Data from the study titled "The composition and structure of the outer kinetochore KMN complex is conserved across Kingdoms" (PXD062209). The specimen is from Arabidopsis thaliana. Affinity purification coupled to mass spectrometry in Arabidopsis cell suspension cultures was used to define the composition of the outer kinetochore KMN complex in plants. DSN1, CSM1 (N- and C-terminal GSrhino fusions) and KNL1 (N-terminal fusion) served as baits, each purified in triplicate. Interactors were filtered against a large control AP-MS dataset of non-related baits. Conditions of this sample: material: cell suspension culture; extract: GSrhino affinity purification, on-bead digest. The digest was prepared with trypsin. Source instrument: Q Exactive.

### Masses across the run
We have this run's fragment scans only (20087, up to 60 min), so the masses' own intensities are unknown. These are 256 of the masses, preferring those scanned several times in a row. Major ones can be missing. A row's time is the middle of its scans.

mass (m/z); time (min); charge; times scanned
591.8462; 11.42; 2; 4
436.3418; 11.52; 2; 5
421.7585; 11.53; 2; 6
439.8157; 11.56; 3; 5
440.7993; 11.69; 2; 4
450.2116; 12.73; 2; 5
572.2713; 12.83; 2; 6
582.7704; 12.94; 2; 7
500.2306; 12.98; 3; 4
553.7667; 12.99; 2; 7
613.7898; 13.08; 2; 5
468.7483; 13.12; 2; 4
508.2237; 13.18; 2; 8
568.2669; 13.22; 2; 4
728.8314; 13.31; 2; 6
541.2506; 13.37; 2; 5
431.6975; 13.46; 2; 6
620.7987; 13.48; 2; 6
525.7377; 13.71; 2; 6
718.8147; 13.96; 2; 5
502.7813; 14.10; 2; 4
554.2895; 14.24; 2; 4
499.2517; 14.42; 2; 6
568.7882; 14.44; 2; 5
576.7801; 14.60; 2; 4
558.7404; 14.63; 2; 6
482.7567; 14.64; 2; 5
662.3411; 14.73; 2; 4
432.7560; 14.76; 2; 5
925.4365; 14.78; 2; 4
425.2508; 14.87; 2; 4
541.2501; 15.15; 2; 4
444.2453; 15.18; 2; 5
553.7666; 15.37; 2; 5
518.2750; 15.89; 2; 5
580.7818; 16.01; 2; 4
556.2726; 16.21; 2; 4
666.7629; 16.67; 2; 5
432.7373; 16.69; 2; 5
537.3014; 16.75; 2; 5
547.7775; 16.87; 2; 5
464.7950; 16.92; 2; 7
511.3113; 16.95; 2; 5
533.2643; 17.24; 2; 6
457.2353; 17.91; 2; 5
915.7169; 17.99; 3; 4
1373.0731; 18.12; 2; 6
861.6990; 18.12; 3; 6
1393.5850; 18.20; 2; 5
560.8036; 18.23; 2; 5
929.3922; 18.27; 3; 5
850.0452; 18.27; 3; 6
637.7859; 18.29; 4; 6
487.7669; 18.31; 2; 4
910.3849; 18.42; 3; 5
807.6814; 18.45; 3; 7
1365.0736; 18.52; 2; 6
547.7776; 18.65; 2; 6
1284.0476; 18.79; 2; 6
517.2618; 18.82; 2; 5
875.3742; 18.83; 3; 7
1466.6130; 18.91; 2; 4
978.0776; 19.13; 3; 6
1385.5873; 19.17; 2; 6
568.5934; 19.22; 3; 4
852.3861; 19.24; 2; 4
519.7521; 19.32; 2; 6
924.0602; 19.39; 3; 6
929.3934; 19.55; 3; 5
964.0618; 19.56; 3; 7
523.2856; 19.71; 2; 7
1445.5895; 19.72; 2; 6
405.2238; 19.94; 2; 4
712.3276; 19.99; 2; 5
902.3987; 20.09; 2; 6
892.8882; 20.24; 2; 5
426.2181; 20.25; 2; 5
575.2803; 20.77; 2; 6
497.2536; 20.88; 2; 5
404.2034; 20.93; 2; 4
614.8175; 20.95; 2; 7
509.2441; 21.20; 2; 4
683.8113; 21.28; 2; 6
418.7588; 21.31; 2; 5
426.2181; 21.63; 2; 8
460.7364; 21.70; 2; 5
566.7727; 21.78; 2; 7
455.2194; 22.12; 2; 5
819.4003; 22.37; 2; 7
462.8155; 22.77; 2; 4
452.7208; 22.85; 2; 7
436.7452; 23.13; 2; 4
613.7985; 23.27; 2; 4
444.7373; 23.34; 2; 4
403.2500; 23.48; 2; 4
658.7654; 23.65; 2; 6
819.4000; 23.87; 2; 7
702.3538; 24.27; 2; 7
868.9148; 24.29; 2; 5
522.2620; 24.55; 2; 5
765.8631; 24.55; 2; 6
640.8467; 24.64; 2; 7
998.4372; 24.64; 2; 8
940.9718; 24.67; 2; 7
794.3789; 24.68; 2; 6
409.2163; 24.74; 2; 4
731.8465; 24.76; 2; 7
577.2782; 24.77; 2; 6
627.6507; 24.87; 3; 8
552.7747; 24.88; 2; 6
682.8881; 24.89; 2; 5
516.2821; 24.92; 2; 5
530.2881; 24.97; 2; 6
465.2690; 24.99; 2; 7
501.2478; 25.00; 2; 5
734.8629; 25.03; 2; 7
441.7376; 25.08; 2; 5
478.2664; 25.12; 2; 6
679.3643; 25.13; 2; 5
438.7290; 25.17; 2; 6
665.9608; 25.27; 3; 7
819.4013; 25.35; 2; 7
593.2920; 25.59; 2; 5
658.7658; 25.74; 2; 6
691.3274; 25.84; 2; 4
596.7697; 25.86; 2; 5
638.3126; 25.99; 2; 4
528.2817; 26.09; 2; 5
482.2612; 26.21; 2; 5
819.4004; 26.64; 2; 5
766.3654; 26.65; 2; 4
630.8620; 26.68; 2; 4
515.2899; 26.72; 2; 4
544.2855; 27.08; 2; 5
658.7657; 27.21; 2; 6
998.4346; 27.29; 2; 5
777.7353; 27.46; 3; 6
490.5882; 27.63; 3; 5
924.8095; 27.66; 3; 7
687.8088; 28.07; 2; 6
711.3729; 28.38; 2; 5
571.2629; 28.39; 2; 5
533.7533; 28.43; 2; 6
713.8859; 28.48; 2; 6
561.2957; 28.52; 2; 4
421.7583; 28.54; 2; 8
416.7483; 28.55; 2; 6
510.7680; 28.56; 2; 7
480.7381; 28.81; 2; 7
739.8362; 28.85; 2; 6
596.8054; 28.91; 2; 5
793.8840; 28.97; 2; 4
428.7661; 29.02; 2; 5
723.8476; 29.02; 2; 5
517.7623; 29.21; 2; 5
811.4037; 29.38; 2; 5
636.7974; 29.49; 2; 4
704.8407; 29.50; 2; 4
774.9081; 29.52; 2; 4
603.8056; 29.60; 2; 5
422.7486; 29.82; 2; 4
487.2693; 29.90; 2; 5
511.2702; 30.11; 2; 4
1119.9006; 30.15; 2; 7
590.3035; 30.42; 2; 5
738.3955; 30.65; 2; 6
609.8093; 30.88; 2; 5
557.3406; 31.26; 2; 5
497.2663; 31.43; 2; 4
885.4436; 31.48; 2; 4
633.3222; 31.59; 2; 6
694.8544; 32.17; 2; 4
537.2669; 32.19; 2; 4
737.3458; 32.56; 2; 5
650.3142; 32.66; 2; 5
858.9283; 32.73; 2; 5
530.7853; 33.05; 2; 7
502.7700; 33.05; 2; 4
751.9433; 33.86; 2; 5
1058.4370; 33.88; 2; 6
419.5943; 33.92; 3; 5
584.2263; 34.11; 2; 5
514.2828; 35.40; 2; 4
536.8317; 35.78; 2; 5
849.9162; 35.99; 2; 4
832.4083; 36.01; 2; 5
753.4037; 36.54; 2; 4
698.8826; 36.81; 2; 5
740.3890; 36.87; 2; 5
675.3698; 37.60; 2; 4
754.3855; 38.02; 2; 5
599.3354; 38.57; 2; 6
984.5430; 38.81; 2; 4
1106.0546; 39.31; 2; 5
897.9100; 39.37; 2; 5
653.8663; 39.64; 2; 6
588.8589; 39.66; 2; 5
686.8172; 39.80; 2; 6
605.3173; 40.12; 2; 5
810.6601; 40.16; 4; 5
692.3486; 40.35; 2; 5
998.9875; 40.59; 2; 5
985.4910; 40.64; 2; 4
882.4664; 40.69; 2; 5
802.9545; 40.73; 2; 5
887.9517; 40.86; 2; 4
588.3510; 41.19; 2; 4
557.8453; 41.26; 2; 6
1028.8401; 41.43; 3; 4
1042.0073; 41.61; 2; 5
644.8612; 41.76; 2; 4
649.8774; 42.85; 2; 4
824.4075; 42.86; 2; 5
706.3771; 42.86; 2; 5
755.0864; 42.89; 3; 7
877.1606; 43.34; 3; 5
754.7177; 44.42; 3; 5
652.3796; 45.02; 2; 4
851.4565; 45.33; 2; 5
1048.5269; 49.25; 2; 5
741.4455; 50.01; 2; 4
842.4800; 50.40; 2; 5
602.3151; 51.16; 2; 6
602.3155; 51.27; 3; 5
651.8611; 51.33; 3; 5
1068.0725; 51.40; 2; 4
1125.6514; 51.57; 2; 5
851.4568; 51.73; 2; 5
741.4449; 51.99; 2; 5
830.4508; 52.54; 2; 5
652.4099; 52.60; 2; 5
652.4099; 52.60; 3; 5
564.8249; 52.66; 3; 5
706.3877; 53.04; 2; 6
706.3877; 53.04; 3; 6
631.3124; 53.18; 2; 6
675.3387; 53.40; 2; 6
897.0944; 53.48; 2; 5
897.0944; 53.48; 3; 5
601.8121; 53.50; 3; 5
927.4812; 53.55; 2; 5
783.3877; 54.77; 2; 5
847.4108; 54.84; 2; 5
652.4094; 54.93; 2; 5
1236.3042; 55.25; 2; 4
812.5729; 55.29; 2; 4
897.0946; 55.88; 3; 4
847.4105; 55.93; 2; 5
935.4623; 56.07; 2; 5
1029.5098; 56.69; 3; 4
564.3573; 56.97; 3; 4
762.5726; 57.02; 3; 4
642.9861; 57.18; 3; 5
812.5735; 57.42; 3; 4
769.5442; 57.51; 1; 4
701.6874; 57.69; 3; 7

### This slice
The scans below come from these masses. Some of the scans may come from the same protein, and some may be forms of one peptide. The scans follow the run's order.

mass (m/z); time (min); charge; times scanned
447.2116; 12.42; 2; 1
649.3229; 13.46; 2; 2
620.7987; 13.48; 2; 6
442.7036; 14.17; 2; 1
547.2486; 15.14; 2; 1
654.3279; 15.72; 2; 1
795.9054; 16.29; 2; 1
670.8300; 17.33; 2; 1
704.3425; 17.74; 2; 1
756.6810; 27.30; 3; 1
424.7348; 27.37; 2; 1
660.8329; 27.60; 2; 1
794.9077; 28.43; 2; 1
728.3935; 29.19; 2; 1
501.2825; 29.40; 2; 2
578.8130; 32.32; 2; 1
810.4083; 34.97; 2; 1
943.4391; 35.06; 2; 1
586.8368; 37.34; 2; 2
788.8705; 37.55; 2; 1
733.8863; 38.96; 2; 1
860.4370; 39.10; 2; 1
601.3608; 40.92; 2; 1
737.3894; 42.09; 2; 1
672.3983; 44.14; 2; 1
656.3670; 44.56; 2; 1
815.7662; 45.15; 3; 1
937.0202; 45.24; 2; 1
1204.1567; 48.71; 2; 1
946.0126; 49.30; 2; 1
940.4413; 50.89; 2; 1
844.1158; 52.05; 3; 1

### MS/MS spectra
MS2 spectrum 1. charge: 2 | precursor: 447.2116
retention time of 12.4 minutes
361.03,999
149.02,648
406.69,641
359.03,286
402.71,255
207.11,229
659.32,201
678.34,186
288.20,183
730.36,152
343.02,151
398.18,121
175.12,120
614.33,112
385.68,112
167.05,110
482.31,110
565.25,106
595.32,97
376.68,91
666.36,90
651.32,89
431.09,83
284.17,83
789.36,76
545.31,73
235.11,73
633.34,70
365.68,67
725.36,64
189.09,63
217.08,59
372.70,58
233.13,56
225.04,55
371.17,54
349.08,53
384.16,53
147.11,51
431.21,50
Annotation:
- y1, 147.11
- a2, 207.11
- b2, 235.11
- y2, 284.17
- y6²⁺, 365.68
- y3, 431.21
- y5-CH4SO, 595.32
- y5, 659.32
- y6-CH4SO, 666.36
- y6, 730.36
Sequences that fit:
1. YADIM[+15.9949]HK: 0.90
Source protein: U4/U6 small nuclear ribonucleoprotein Prp31 homolog (PRP31, Q8RXN6)

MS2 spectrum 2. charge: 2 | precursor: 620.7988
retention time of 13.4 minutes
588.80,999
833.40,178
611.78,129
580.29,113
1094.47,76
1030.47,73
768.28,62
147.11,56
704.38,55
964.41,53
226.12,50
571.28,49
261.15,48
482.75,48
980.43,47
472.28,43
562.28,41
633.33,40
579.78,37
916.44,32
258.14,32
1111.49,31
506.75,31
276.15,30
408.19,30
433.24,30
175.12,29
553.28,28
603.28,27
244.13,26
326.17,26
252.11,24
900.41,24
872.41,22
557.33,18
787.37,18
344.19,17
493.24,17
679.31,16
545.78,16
Annotation:
- y1, 147.11
- y2-NH3, 244.13
- y2, 261.15
- y3-CH4SO, 344.19
- y3, 408.19
- p-CH4SO²⁺, 588.80
- b7, 833.40
- b8-CH4SO, 916.44
- b8, 980.43
- b9, 1094.47
Sequences that fit:
1. IRGFNMNM[+15.9949]NK: 0.35
2. another sequence or form: 0.65
Source protein: MADS-box domain-containing protein (AN1_LOCUS5536, A0A654EMM5), if the peptide is right

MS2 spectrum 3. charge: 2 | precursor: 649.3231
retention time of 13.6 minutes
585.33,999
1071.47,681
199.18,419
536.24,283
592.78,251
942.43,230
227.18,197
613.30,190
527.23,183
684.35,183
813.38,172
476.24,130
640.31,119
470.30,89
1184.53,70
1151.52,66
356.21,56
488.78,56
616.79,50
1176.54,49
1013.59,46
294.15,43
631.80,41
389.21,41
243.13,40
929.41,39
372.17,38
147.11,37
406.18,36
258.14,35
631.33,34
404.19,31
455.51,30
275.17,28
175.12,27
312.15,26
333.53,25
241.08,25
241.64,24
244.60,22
Annotation:
- y1, 147.11
- a2, 199.18
- b2, 227.18
- int LE, 243.13
- y2-NH3, 258.14
- y2, 275.17
- b3, 356.21
- int LEE, 372.17
- y3, 389.21
- y4, 476.24
- y9-H2O²⁺, 527.23
- y9²⁺, 536.24
- y10²⁺, 592.78
- y5, 613.30
- p-H2O²⁺, 640.31
- y6, 684.35
- y7, 813.38
- y8, 942.43
- y9, 1071.47
- b10, 1151.52
Sequences that fit:
1. LLEEEAHSNQK: 0.99
Source protein: Probable pre-mRNA-splicing factor ATP-dependent RNA helicase DEAH9 (At4g18465, F4JRJ6)

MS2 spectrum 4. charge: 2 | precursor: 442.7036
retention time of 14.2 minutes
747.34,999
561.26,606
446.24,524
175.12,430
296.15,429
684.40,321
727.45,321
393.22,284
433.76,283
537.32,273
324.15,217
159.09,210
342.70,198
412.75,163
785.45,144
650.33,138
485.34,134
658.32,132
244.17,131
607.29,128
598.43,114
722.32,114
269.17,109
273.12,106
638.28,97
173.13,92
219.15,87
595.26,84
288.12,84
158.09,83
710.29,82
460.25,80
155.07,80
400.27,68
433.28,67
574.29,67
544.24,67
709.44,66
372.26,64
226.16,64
Annotation:
- y1-NH3, 158.09
- y1, 175.12
- y2-NH3, 273.12
- a2, 296.15
- b2, 324.15
- y4, 446.24
- y5-NH3, 544.24
- y5, 561.26
- b5, 595.26
- b6, 710.29
- y6, 747.34
Sequences that fit:
1. HWDGVDR: 0.99
Source protein: At1g31870 (BUD13, Q9C6S8)
Probably co-isolated: VTFHRPK, 2+, precursor 442.76. Ions: y2 244.17, y3 400.27, y4 537.32, y5 684.40, y6 785.45

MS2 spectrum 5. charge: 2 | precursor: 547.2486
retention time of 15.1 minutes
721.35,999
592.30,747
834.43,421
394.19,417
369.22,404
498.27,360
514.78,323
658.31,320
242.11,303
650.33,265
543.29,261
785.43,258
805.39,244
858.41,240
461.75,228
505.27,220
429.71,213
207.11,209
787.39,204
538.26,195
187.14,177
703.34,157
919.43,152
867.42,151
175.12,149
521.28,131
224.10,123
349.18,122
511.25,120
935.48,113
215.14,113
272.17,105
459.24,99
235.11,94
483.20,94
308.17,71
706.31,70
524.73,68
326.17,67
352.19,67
Annotation:
- y1, 175.12
- y2, 272.17
- y3-NH3, 352.19
- y3, 369.22
- y7-H2O²⁺, 394.19
- y5, 543.29
- y6, 658.31
- y7, 805.39
- y8, 919.43
Sequences that fit:
1. SSNFDSSPPR: 0.99
Source protein: At1g31870 (BUD13, Q9C6S8)

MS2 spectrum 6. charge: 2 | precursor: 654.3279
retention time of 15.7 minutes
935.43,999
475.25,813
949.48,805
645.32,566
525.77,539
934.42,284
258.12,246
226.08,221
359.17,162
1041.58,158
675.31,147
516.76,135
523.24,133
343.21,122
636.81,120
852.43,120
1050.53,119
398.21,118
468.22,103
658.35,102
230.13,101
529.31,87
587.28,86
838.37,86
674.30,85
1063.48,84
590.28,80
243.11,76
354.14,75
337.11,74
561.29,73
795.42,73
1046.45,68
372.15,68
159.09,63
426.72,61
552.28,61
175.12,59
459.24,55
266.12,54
Annotation:
- Imm-W, 159.09
- a2, 230.13
- b2, 258.12
- b3, 359.17
- y6²⁺, 398.21
- y7²⁺, 426.72
- y8²⁺, 475.25
- y9-H2O²⁺, 516.76
- y9²⁺, 525.77
- y4, 529.31
- y10-H2O²⁺, 552.28
- y10²⁺, 561.29
- p-H2O²⁺, 645.32
- y5, 658.35
- y6, 795.42
- y7, 852.43
- y8, 949.48
- y9, 1050.53
Sequences that fit:
1. WATPGHEERPK: 0.99
Source protein: Uncharacterized protein F15B8.20 (F15B8.20, Q9SVZ3)
Probably co-isolated: ENQPYSEDAPR, 2+, precursor 653.29. Ions: y1 175.12, y3 343.21, b3 372.15, y5 587.28, y6 674.30, y8 934.42

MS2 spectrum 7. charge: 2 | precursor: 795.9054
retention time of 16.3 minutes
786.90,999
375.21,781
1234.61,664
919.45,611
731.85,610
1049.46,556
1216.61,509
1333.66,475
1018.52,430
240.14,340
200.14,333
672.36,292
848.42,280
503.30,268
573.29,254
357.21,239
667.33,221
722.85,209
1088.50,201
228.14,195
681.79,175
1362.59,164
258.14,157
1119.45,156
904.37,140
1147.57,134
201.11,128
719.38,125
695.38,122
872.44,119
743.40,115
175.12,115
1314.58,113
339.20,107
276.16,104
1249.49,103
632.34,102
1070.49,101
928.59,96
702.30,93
Annotation:
- b2-H2O, 240.14
- b2, 258.14
- b3-H2O, 339.20
- b3, 357.21
- y3, 375.21
- y4, 503.30
- b5, 573.29
- y5, 632.34
- y12²⁺, 667.33
- b6, 672.36
- y6, 719.38
- b13²⁺, 722.85
- y13²⁺, 731.85
- b7, 743.40
- p-H2O²⁺, 786.90
- y7, 848.42
- b8, 872.44
- y8, 919.45
- y9, 1018.52
- b10-H2O, 1070.49
- b10, 1088.50
- y10, 1147.57
- b11, 1216.61
- y11, 1234.61
- y12, 1333.66
Sequences that fit:
1. KEVSEVAESEKPMK: 0.99
Source protein: Ribosomal protein L1p/L10e family (T20N10_10, Q9LXT5)

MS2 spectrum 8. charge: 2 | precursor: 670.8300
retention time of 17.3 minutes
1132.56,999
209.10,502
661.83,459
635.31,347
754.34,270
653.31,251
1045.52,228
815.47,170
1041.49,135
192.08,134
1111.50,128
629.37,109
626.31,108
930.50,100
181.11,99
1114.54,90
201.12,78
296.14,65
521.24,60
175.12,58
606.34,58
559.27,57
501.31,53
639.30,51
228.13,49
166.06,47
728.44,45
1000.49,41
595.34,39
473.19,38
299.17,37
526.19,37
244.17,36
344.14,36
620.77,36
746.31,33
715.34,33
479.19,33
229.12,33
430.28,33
Annotation:
- y1, 175.12
- a2, 181.11
- b2, 209.10
- int VQ, 228.13
- b3, 296.14
- int VQA, 299.17
- y4, 430.28
- y5, 501.31
- b5, 526.19
- y12-H2O²⁺, 626.31
- y6, 629.37
- y12²⁺, 635.31
- p-H2O²⁺, 661.83
- y7, 728.44
- y8, 815.47
- y9, 930.50
- y10, 1045.52
- y11-H2O, 1114.54
- y11, 1132.56
Sequences that fit:
1. AHSDDSVQAAAIR: 0.99
Source protein: Calmodulin-binding transcription activator 3 (CAMTA3, Q8GSA7)

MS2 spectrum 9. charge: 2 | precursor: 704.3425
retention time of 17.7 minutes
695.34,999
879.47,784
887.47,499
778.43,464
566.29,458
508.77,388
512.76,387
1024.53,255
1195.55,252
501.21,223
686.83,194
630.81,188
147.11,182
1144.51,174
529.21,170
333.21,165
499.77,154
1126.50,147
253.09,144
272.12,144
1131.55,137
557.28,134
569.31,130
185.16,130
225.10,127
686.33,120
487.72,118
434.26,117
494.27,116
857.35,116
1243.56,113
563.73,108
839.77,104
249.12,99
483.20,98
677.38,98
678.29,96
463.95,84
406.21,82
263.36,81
Annotation:
- y1, 147.11
- int DH-CO, 225.10
- a2, 249.12
- int DH, 253.09
- y3, 333.21
- y4, 434.26
- b9²⁺, 487.72
- y10-H2O²⁺, 499.77
- a4, 501.21
- y10²⁺, 508.77
- b4, 529.21
- y11-H2O²⁺, 557.28
- y11²⁺, 566.29
- y12²⁺, 630.81
- y7, 677.38
- p-H2O²⁺, 695.34
- y8, 778.43
- b8-H2O, 857.35
- y9, 879.47
- y11, 1131.55
- b12-H2O, 1243.56
Sequences that fit:
1. FEDHTTSGVTSVK: 0.99
Source protein: Probable pre-mRNA-splicing factor ATP-dependent RNA helicase DEAH9 (At4g18465, F4JRJ6)

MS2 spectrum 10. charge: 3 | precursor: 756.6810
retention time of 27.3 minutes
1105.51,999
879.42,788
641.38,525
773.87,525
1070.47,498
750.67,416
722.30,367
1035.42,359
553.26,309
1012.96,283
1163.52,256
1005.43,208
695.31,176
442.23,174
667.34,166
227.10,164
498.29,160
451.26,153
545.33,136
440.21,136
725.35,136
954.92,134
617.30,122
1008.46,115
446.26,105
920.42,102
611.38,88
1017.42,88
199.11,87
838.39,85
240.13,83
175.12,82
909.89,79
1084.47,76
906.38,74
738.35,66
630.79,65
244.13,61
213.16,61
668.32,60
Annotation:
- y1, 175.12
- b2-NH3, 227.10
- b2, 244.13
- y7²⁺, 440.21
- int PSEK, 442.23
- y3, 451.26
- y9²⁺, 553.26
- y10²⁺, 617.30
- b11²⁺, 630.79
- y5, 667.34
- int PSEKPE, 668.32
- b12²⁺, 695.31
- b6, 722.30
- y12²⁺, 725.35
- p-H2O³⁺, 750.67
- y13²⁺, 773.87
- y14²⁺, 838.39
- y7, 879.42
- b8, 906.38
- y8, 1008.46
- y17²⁺, 1012.96
- b9-H2O, 1017.42
- b9, 1035.42
- y18²⁺, 1070.47
- y9, 1105.51
- b10, 1163.52
Sequences that fit:
1. KDGEYEPSEKPEPDTDYIR: 0.99
Source protein: Phospholipase D alpha 2 (PLDALPHA2, Q9SSQ9)

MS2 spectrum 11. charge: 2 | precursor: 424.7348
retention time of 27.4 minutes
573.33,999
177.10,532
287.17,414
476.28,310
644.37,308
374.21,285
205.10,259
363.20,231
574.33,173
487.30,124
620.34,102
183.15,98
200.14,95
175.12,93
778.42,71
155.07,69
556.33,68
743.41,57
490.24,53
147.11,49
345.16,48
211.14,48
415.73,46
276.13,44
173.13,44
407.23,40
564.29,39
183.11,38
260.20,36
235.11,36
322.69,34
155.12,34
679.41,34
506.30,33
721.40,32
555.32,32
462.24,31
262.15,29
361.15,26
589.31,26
Annotation:
- y1, 175.12
- int PL-CO, 183.15
- int PL, 211.14
- y2, 262.15
- b2, 276.13
- y5²⁺, 287.17
- y3, 363.20
- p-H2O²⁺, 415.73
- y4, 476.28
- y5-H2O, 555.32
- y5, 573.33
Sequences that fit:
1. KM[+15.9949]PLTSR: 0.90
Source protein: Abscisic acid 8'-hydroxylase 1 (CYP707A1, Q949P1)

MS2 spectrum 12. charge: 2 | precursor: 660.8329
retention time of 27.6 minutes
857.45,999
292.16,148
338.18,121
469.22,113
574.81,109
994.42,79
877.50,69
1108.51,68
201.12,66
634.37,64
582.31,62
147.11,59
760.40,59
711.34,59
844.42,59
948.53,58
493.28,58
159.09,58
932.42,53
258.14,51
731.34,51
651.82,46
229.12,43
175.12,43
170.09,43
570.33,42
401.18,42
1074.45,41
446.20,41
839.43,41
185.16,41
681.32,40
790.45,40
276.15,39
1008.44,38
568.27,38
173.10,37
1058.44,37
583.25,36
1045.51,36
Annotation:
- y1, 147.11
- Imm-W, 159.09
- y2-H2O, 258.14
- y2, 276.15
- int YK, 292.16
- b4-H2O, 446.20
- int PGWQ, 469.22
- y8²⁺, 493.28
- y9²⁺, 574.81
- p-H2O²⁺, 651.82
- int PGWQIE, 711.34
- y6, 760.40
- y7, 857.45
- b8, 932.42
- b9, 1045.51
Sequences that fit:
1. GDYKPGWQIEK: 0.99
Source protein: Zinc finger CCCH domain-containing protein 51 (At5g06420, Q9FNG6) (or a close relative)

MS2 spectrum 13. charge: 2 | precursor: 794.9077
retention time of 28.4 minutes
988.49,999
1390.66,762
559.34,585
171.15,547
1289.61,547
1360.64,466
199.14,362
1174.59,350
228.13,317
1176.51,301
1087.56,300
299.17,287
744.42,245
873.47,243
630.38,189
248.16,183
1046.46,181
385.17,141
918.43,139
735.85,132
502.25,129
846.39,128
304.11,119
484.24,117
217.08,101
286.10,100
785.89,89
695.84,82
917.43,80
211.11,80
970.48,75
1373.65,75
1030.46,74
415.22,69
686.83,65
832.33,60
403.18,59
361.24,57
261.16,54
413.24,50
Annotation:
- a2, 171.15
- b2, 199.14
- int TD, 217.08
- y2, 248.16
- int TDS-H2O, 286.10
- int TDS, 304.11
- y3, 361.24
- int VTDS, 403.18
- b4, 415.22
- b5-H2O, 484.24
- b5, 502.25
- y5, 559.34
- y6, 630.38
- y13-H2O²⁺, 686.83
- y13²⁺, 695.84
- y7, 744.42
- p-H2O²⁺, 785.89
- y8, 873.47
- y9-H2O, 970.48
- y9, 988.49
- b10, 1030.46
- y10, 1087.56
- y11, 1174.59
- y12, 1289.61
- y13-NH3, 1373.65
- y13, 1390.66
Sequences that fit:
1. VVTDSVDENAPTITK: 0.99
Source protein: U4/U6.U5 small nuclear ribonucleoprotein 27kDa protein domain-containing protein (AN1_LOCUS26025, A0A654GCW7)

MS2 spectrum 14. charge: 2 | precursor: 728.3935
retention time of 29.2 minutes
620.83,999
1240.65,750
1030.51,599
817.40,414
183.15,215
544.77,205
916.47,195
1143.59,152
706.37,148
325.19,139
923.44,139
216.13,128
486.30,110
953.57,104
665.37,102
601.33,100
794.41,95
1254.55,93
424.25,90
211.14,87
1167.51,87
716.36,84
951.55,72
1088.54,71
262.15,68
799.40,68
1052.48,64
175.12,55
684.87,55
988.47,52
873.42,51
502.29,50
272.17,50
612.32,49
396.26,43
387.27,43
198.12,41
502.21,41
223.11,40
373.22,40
Annotation:
- y1, 175.12
- int PI-CO, 183.15
- b2-H2O, 198.12
- int PI, 211.14
- b2, 216.13
- y2, 272.17
- int PIN, 325.19
- y3, 373.22
- int PINV, 424.25
- y4, 486.30
- y5, 601.33
- y11-NH3²⁺, 612.32
- y11²⁺, 620.83
- y12²⁺, 684.87
- y6, 716.36
- y7-H2O, 799.40
- y7, 817.40
- y8, 916.47
- y9, 1030.51
- y10, 1143.59
- y11, 1240.65
Sequences that fit:
1. SKPINVTDDITPR: 0.99
Source protein: hypothetical protein (AT9943_LOCUS11040, A0A7G2EQ69)

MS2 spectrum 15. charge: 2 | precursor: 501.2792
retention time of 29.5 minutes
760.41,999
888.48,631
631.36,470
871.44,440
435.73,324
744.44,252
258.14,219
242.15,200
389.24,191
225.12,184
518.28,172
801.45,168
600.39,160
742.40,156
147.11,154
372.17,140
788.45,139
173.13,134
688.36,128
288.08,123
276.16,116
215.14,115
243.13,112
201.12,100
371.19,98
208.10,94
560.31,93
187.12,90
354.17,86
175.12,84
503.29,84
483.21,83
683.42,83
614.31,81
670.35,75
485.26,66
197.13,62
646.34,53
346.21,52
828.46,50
Annotation:
- y1, 147.11
- int EL-CO, 215.14
- b2-NH3, 225.12
- b2, 242.15
- int EL, 243.13
- y2-H2O, 258.14
- y2, 276.16
- b3-NH3, 354.17
- b3, 371.19
- int ELE, 372.17
- y3, 389.24
- y7-H2O²⁺, 435.73
- int ELEL, 485.26
- y4, 518.28
- y5, 631.36
- y6-H2O, 742.40
- y6, 760.41
- y7-NH3, 871.44
- y7, 888.48
Sequences that fit:
1. LQELELEK: 0.99
Source protein: At1g31870 (BUD13, Q9C6S8)

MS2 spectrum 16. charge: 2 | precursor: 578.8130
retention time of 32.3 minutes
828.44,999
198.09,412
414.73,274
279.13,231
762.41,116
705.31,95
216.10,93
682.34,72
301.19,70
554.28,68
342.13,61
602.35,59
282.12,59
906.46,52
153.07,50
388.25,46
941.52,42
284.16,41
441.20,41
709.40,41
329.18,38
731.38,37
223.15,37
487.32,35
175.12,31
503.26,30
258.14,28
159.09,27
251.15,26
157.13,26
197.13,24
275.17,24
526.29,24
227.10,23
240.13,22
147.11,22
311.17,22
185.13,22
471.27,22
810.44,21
Annotation:
- y1, 147.11
- int AL-CO, 157.13
- int AL, 185.13
- b3-H2O, 198.09
- b3, 216.10
- int PE, 227.10
- y2-NH3, 258.14
- y2, 275.17
- a4, 301.19
- b4-H2O, 311.17
- b4, 329.18
- int PED, 342.13
- y3, 388.25
- y7²⁺, 414.73
- int PEDV, 441.20
- y8²⁺, 471.27
- y4, 487.32
- int PEDVL, 554.28
- y5, 602.35
- int PEDVLQ, 682.34
- y7-H2O, 810.44
- y7, 828.44
- y8, 941.52
Sequences that fit:
1. GSALPEDVLQK: 0.99
Source protein: U4/U6 small nuclear ribonucleoprotein Prp31 homolog (PRP31, Q8RXN6)

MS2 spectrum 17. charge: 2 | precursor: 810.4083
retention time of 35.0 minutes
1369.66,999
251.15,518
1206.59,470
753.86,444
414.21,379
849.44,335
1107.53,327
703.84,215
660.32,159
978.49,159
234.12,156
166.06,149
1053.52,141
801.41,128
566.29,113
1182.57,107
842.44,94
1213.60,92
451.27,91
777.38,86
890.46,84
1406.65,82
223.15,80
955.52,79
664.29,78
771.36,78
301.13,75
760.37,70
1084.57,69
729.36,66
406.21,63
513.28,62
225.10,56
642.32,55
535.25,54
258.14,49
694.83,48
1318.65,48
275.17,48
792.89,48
Annotation:
- a2, 223.15
- b2, 251.15
- int HY, 301.13
- b3, 414.21
- y3, 451.27
- b4, 513.28
- y4, 566.29
- b5, 642.32
- y12²⁺, 753.86
- b6, 771.36
- y7, 849.44
- y8, 978.49
- y9, 1107.53
- y10, 1206.59
- y11, 1369.66
Sequences that fit:
1. IHYVEEPVSDYIR: 0.99
Source protein: Probable pre-mRNA-splicing factor ATP-dependent RNA helicase DEAH9 (At4g18465, F4JRJ6)

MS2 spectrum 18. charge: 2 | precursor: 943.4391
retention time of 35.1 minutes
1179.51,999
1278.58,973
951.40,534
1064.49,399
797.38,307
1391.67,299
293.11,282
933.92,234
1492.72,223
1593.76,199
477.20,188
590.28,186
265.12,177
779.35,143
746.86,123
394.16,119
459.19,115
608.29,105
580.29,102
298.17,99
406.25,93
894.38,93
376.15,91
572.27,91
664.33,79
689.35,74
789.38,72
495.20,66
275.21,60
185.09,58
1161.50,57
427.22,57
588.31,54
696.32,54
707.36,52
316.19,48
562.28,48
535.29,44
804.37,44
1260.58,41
Annotation:
- a2, 265.12
- y2, 275.21
- b2, 293.11
- int TTL-H2O, 298.17
- int TTL, 316.19
- b3-H2O, 376.15
- b3, 394.16
- y3, 406.25
- b4-H2O, 477.20
- b4, 495.20
- y4, 535.29
- a5, 580.29
- b5-H2O, 590.28
- b5, 608.29
- y5, 664.33
- b6-H2O, 689.35
- b6, 707.36
- y13²⁺, 746.86
- y6, 779.35
- y14²⁺, 797.38
- b7-H2O, 804.37
- y7, 894.38
- y8, 951.40
- y9, 1064.49
- y10-H2O, 1161.50
- y10, 1179.51
- y11-H2O, 1260.58
- y11, 1278.58
- y12, 1391.67
- y13, 1492.72
- y14, 1593.76
Sequences that fit:
1. YETTLVDLGDDEEMKK: 0.99
Source protein: At1g31870 (BUD13, Q9C6S8)

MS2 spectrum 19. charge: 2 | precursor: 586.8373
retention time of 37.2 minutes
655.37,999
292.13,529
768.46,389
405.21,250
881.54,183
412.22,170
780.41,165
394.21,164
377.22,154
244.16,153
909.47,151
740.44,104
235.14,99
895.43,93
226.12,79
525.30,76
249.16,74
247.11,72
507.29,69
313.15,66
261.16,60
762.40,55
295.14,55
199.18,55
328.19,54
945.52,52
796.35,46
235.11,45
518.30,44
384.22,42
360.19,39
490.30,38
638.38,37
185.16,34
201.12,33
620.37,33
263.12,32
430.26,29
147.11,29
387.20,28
Annotation:
- y1, 147.11
- int PQ, 226.12
- y2, 244.16
- int FI, 261.16
- b3, 292.13
- int PQS-H2O, 295.14
- int PQS, 313.15
- y6²⁺, 328.19
- a4, 377.22
- b4-H2O, 387.20
- b4, 405.21
- int PQSV, 412.22
- y4, 430.26
- a5, 490.30
- b5, 518.30
- y6, 655.37
- y7, 768.46
- y8, 881.54
Sequences that fit:
1. SGFIIPQSVPK: 0.99
Source protein: At1g31870 (BUD13, Q9C6S8)

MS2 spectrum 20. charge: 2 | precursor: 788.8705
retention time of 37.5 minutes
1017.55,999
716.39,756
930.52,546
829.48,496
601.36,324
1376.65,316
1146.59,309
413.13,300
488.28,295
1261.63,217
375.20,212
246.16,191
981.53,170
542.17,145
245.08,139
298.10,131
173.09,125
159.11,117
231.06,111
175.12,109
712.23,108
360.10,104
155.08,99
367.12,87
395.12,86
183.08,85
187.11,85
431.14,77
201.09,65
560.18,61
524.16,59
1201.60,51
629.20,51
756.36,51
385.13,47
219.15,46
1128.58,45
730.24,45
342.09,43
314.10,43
Annotation:
- a2, 173.09
- y1, 175.12
- b2-H2O, 183.08
- b2, 201.09
- int DD, 231.06
- int DE, 245.08
- y2, 246.16
- b3-H2O, 298.10
- int DDE-H2O, 342.09
- int DDE, 360.10
- y3, 375.20
- b4-H2O, 413.13
- b4, 431.14
- y4, 488.28
- b5-H2O, 542.17
- b5, 560.18
- y5, 601.36
- b6-H2O, 629.20
- y6, 716.39
- y7, 829.48
- y8, 930.52
- y9, 1017.55
- y10-H2O, 1128.58
- y10, 1146.59
- y11, 1261.63
- y12, 1376.65
Sequences that fit:
1. EADDESTIDILEAR: 0.99
Source protein: Calmodulin-binding transcription activator 3 (CAMTA3, Q8GSA7)

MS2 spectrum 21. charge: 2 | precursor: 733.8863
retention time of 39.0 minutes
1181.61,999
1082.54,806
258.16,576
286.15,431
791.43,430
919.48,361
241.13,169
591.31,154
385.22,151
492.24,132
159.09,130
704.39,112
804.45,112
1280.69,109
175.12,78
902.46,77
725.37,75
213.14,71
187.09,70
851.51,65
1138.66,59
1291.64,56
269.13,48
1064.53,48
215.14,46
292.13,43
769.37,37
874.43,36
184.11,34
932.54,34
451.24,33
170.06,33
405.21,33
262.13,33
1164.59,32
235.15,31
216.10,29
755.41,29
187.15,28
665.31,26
Annotation:
- Imm-W, 159.09
- y1, 175.12
- int QS, 216.10
- a2, 258.16
- b2, 286.15
- int YQ, 292.13
- b3, 385.22
- y3, 405.21
- y8-H2O²⁺, 451.24
- y4, 492.24
- y5, 591.31
- y6, 704.39
- p-NH3²⁺, 725.37
- y7, 791.43
- y8-NH3, 902.46
- y8, 919.48
- y9-H2O, 1064.53
- y9, 1082.54
- y10-NH3, 1164.59
- y10, 1181.61
- y11, 1280.69
Sequences that fit:
1. WVVYQSIVSTER: 0.99
Source protein: Probable pre-mRNA-splicing factor ATP-dependent RNA helicase DEAH9 (At4g18465, F4JRJ6)

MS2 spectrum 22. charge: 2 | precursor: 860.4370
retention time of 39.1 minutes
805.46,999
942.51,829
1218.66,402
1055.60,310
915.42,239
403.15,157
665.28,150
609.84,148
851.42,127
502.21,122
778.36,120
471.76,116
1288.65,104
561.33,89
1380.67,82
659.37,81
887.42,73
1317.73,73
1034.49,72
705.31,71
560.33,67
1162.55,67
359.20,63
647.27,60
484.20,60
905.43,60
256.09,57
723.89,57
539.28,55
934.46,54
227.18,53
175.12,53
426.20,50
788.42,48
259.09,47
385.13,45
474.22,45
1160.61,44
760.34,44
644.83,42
Annotation:
- y1, 175.12
- b3-H2O, 256.09
- int EE, 259.09
- b4-H2O, 385.13
- b4, 403.15
- y8²⁺, 471.76
- a5, 474.22
- b5-H2O, 484.20
- b5, 502.21
- y10²⁺, 609.84
- b6-H2O, 647.27
- y11²⁺, 659.37
- b6, 665.28
- y12²⁺, 723.89
- b7, 778.36
- y13²⁺, 788.42
- y7, 805.46
- p-H2O²⁺, 851.42
- a8, 887.42
- b8, 915.42
- y8, 942.51
- y9, 1055.60
- y10, 1218.66
- y11, 1317.73
- b13-H2O, 1380.67
Sequences that fit:
1. GSEEVYIHPSSVLFR: 0.99
Source protein: Probable pre-mRNA-splicing factor ATP-dependent RNA helicase DEAH9 (At4g18465, F4JRJ6)

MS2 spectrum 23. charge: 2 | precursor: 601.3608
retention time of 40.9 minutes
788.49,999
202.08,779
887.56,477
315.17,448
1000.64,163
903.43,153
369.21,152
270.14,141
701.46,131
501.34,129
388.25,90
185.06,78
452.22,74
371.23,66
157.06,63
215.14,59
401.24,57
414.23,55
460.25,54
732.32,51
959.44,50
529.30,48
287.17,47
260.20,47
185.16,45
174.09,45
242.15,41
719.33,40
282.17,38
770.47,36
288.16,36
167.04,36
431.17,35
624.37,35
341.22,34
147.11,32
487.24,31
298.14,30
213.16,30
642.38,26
Annotation:
- y1, 147.11
- a2, 174.09
- b2-NH3, 185.06
- int LV-CO, 185.16
- b2, 202.08
- int LV, 213.16
- int IQ, 242.15
- y2, 260.20
- int VST-H2O, 270.14
- a3, 287.17
- int VST, 288.16
- b3-NH3, 298.14
- b3, 315.17
- int VIQ, 341.22
- y3-NH3, 371.23
- y3, 388.25
- int LVST, 401.24
- b4, 414.23
- y4, 501.34
- y6, 701.46
- y7-H2O, 770.47
- y7, 788.49
- y8, 887.56
- y9, 1000.64
Sequences that fit:
1. SNLVSTVIQLK: 0.99
Source protein: Probable pre-mRNA-splicing factor ATP-dependent RNA helicase DEAH9 (At4g18465, F4JRJ6)

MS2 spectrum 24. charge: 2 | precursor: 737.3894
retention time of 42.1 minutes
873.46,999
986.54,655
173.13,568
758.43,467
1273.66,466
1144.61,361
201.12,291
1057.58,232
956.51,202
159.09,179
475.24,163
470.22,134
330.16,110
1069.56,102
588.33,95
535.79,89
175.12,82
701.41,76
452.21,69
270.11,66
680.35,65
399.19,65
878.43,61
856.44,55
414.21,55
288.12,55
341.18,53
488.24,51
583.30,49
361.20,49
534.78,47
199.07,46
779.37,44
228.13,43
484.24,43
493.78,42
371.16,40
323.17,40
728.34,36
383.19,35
Annotation:
- Imm-W, 159.09
- a2, 173.13
- y1, 175.12
- b2, 201.12
- int IN, 228.13
- int ESA-H2O, 270.11
- int ESA, 288.12
- b3, 330.16
- y2, 361.20
- b4-H2O, 399.19
- int INW, 414.21
- b5-H2O, 470.22
- y3, 475.24
- b5, 488.24
- y8²⁺, 493.78
- b6-H2O, 583.30
- y4, 588.33
- y5, 701.41
- y6, 758.43
- y7-NH3, 856.44
- y7, 873.46
- y8, 986.54
- y9, 1057.58
- y10, 1144.61
- y11, 1273.66
Sequences that fit:
1. TVESALN[+0.9840]GLINWR: 0.99
Source protein: Ribosomal protein L1p/L10e family (T20N10_10, Q9LXT5)

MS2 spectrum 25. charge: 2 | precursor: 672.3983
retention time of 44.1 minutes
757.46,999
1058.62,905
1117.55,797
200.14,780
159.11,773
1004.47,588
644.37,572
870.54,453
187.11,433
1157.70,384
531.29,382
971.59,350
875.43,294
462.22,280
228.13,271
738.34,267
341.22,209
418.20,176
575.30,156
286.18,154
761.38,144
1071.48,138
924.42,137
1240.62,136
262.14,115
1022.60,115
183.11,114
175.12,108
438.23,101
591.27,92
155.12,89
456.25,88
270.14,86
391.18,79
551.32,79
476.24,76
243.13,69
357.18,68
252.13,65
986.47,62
Annotation:
- y1, 175.12
- b2, 187.11
- int IN-CO, 200.14
- int IN, 228.13
- b3, 286.18
- int LIN, 341.22
- int INE, 357.18
- y3, 418.20
- b5-H2O, 456.25
- y4, 531.29
- y5, 644.37
- y6, 757.46
- y7, 870.54
- y8, 971.59
- y9, 1058.62
- y10, 1157.70
Sequences that fit:
1. SVVSTILLINER: 0.99
Source protein: Probable pre-mRNA-splicing factor ATP-dependent RNA helicase DEAH9 (At4g18465, F4JRJ6)

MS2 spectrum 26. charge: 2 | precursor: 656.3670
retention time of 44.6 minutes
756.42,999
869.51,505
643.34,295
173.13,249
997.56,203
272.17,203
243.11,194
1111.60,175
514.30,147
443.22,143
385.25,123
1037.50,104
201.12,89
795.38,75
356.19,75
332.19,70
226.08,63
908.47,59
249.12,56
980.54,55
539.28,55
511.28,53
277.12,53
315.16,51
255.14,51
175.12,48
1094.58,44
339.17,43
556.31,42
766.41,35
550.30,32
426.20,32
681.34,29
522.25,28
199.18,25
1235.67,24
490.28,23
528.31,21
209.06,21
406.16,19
Annotation:
- a2, 173.13
- y1, 175.12
- b2, 201.12
- int NQ, 243.11
- y2-NH3, 255.14
- y2, 272.17
- b3, 315.16
- int LNQ, 356.19
- y3, 385.25
- b4-NH3, 426.20
- b4, 443.22
- y8-H2O²⁺, 490.28
- y4, 514.30
- a5, 528.31
- b5-NH3, 539.28
- b5, 556.31
- y5, 643.34
- y6, 756.42
- y7, 869.51
- y8-NH3, 980.54
- y8, 997.56
- y9-NH3, 1094.58
- y9, 1111.60
Sequences that fit:
1. SLNQILEEIPR: 0.99
Source protein: DEAD-box ATP-dependent RNA helicase 10 (C24_LOCUS26229, A0A5S9YFX5)
Probably co-isolated: FEELNMDLFR, 2+, precursor 657.31. Ions: b2 277.12, b3 406.16, y4 550.30, y5 681.34, y6 795.38, y7 908.47, y8 1037.50

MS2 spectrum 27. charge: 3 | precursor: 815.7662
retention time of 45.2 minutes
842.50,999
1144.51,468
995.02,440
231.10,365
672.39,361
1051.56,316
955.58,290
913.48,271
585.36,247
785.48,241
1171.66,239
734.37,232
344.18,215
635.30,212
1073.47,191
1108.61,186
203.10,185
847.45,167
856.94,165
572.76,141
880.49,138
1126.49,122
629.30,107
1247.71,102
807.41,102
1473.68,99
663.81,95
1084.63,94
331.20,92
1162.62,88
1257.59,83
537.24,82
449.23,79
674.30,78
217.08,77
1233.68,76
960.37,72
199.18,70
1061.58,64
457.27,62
Annotation:
- a2, 203.10
- b2, 231.10
- b3, 344.18
- y5, 449.23
- b4, 457.27
- y7, 635.30
- y8, 734.37
- y16²⁺, 807.41
- y9, 847.45
- y17²⁺, 856.94
- y18²⁺, 913.48
- y19²⁺, 995.02
- y20²⁺, 1051.56
- y11, 1061.58
- y12, 1162.62
- y13, 1233.68
Sequences that fit:
1. TEILYLVENHATTIIVGETGSGK: 0.99
Source protein: Probable pre-mRNA-splicing factor ATP-dependent RNA helicase DEAH9 (At4g18465, F4JRJ6)

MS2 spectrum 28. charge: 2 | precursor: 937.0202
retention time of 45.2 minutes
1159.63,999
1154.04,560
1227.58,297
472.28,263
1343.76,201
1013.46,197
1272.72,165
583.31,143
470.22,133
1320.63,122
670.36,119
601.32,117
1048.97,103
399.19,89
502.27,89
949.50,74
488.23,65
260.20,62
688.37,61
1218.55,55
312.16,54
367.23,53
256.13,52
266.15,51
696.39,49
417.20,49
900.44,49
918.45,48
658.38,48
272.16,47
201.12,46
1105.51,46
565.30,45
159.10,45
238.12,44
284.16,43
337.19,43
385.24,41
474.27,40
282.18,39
Annotation:
- b2, 201.12
- y2, 260.20
- int SVP-H2O, 266.15
- int SLA, 272.16
- int ALP, 282.18
- int SVP, 284.16
- b3-H2O, 312.16
- int SLAL, 385.24
- b4-H2O, 399.19
- b4, 417.20
- y4, 472.28
- b6-H2O, 583.31
- b6, 601.32
- y6, 658.38
- int PIYQSV, 688.37
- b7-H2O, 696.39
- y8, 949.50
- y10, 1159.63
- y11, 1272.72
- y12, 1343.76
Sequences that fit:
1. LSESLALPIYQSVPDLK: 0.99
Source protein: Ribosomal protein L1p/L10e family (T20N10_10, Q9LXT5)

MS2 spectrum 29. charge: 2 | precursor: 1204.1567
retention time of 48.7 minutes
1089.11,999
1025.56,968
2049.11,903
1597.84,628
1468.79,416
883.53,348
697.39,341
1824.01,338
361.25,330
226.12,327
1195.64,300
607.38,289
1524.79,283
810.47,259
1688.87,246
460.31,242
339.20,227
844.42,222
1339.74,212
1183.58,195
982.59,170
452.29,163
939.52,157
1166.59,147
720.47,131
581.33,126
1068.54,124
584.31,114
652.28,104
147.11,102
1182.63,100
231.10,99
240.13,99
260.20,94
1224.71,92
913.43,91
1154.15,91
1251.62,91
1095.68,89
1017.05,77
Annotation:
- y1, 147.11
- int PQ, 226.12
- b2, 231.10
- y2, 260.20
- int PQL, 339.20
- y3, 361.25
- int PQLL, 452.29
- y4, 460.31
- int PQLLE, 581.33
- b5, 584.31
- y5, 607.38
- b6, 697.39
- y6, 720.47
- b7, 810.47
- b14²⁺, 844.42
- y7, 883.53
- b8, 939.52
- y8, 982.59
- b9, 1068.54
- y18²⁺, 1089.11
- y9, 1095.68
- b10, 1183.58
- p-NH3²⁺, 1195.64
- y10, 1224.71
- y11, 1339.74
- y12, 1468.79
- b13, 1524.79
- y13, 1597.84
- y15, 1824.01
- y17, 2049.11
Sequences that fit:
1. TEKPQLLEEDELVYLFVTLK: 0.99
Source protein: Ribosomal protein L1p/L10e family (T20N10_10, Q9LXT5)

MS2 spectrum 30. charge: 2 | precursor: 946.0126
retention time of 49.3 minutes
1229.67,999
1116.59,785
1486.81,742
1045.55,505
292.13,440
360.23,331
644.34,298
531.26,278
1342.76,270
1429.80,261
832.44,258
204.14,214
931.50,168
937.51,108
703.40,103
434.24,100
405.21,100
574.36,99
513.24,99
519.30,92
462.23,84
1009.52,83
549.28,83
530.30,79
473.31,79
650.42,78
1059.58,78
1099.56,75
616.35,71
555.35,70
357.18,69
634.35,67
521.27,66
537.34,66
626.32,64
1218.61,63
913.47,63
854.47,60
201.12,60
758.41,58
Annotation:
- int SI, 201.12
- y2, 204.14
- b3, 292.13
- y4, 360.23
- b4, 405.21
- a5, 434.24
- b5, 462.23
- y5, 473.31
- a6, 521.27
- b6-H2O, 531.26
- b6, 549.28
- y6, 574.36
- b7-H2O, 644.34
- y7, 703.40
- y8, 832.44
- y9, 931.50
- p-NH3²⁺, 937.51
- y10, 1045.55
- b11, 1059.58
- y11-NH3, 1099.56
- y11, 1116.59
- y12, 1229.67
- y13, 1342.76
- y14, 1429.80
- y15, 1486.81
Sequences that fit:
1. SGFLGSILANVEETIGVGK: 0.99
Source protein: Phospholipase D alpha 2 (PLDALPHA2, Q9SSQ9)

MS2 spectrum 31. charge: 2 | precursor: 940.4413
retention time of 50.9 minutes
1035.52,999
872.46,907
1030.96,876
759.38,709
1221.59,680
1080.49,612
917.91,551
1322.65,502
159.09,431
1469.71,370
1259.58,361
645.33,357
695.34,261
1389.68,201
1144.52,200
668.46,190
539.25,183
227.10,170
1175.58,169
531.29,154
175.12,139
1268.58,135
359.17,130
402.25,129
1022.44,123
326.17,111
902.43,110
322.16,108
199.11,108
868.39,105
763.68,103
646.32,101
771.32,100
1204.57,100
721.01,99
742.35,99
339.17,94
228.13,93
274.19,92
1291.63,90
Annotation: nothing assigned
Sequences that fit: no reliable match

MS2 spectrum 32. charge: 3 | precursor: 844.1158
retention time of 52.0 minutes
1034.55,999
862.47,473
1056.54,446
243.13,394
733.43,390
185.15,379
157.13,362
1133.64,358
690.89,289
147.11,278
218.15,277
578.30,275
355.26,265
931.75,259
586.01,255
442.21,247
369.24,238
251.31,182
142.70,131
Annotation:
- y1, 147.11
- a2, 157.13
- y2, 218.15
- int IE, 243.13
- y7, 733.43
- y8, 862.47
- y10, 1034.55
Sequences that fit:
1. AIIEAQTAEEVLEVTAETIMAVAK: 0.90
Source protein: RAP domain-containing protein, chloroplastic (RAP, Q8VZE7)

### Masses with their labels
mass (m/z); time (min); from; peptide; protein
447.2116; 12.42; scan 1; YADIM[+15.9949]HK; PRP31
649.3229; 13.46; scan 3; LLEEEAHSNQK; At4g18465
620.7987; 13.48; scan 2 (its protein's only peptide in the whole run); IRGFNMNM[+15.9949]NK (only a guess); MADS-box domain-containing protein (A0A654EMM5), if the peptide is right (rests on one peptide)
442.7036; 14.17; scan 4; HWDGVDR; BUD13
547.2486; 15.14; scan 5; SSNFDSSPPR; BUD13
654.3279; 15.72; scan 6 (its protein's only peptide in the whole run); WATPGHEERPK; F15B8.20 (rests on one peptide)
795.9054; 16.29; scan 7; KEVSEVAESEKPMK; Ribosomal protein L1p/L10e family (Q9LXT5)
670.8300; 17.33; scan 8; AHSDDSVQAAAIR; CAMTA3
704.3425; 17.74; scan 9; FEDHTTSGVTSVK; At4g18465
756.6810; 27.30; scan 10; KDGEYEPSEKPEPDTDYIR; PLDALPHA2
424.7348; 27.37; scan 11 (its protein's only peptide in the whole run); KM[+15.9949]PLTSR; CYP707A1 (rests on one peptide)
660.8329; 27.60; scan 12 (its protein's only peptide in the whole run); GDYKPGWQIEK; At5g06420 (or a close relative) (rests on one peptide)
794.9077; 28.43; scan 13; VVTDSVDENAPTITK; U4/U6.U5 small nuclear ribonucleoprotein 27kDa protein domain-containing protein (A0A654GCW7)
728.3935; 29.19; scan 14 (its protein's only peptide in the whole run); SKPINVTDDITPR; hypothetical protein (A0A7G2EQ69) (rests on one peptide)
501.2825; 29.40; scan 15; LQELELEK; BUD13
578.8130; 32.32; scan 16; GSALPEDVLQK; PRP31
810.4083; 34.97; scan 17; IHYVEEPVSDYIR; At4g18465
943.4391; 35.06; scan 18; YETTLVDLGDDEEMKK; BUD13
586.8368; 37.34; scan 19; SGFIIPQSVPK; BUD13
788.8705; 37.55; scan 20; EADDESTIDILEAR; CAMTA3
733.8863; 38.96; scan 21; WVVYQSIVSTER; At4g18465
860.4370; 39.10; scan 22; GSEEVYIHPSSVLFR; At4g18465
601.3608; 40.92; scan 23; SNLVSTVIQLK; At4g18465
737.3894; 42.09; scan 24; TVESALN[+0.9840]GLINWR; Ribosomal protein L1p/L10e family (Q9LXT5)
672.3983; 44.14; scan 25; SVVSTILLINER; At4g18465
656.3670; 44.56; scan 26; SLNQILEEIPR; DEAD-box ATP-dependent RNA helicase 10 (A0A5S9YFX5)
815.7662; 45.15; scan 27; TEILYLVENHATTIIVGETGSGK; At4g18465
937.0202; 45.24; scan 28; LSESLALPIYQSVPDLK; Ribosomal protein L1p/L10e family (Q9LXT5)
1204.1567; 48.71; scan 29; TEKPQLLEEDELVYLFVTLK; Ribosomal protein L1p/L10e family (Q9LXT5)
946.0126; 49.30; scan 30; SGFLGSILANVEETIGVGK; PLDALPHA2
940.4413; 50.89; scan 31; unknown; -
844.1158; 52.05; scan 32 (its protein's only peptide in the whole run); AIIEAQTAEEVLEVTAETIMAVAK; RAP (rests on one peptide)

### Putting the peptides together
- Scans 1 and 16: 2 peptides of U4/U6 small nuclear ribonucleoprotein Prp31 homolog (PRP31, Q8RXN6). These scans cover residues 63-69 and 177-187 of its 485 residues.
- Scans 3, 9, 17, 21, 22, 23, 25 and 27: 8 peptides of Probable pre-mRNA-splicing factor ATP-dependent RNA helicase DEAH9 (At4g18465, F4JRJ6). These scans cover residues 55-77, 132-144, 248-272, 294-304, 425-435, 634-648 and 653-664 of its 695 residues.
- Scans 4, 5, 15, 18 and 19: 5 peptides of At1g31870 (BUD13, Q9C6S8). These scans cover residues 321-330, 434-441, 477-503 and 525-531 of its 561 residues.
- Scans 7, 24, 28 and 29: 4 peptides of Ribosomal protein L1p/L10e family (T20N10_10, Q9LXT5). These scans cover residues 28-40, 46-65, 250-266 and 352-365 of its 446 residues.
- Scans 8 and 20: 2 peptides of Calmodulin-binding transcription activator 3 (CAMTA3, Q8GSA7). These scans cover residues 561-574 and 846-858 of its 1032 residues.
- Scans 10 and 30: 2 peptides of Phospholipase D alpha 2 (PLDALPHA2, Q9SSQ9). These scans cover residues 27-45 and 631-649 of its 810 residues.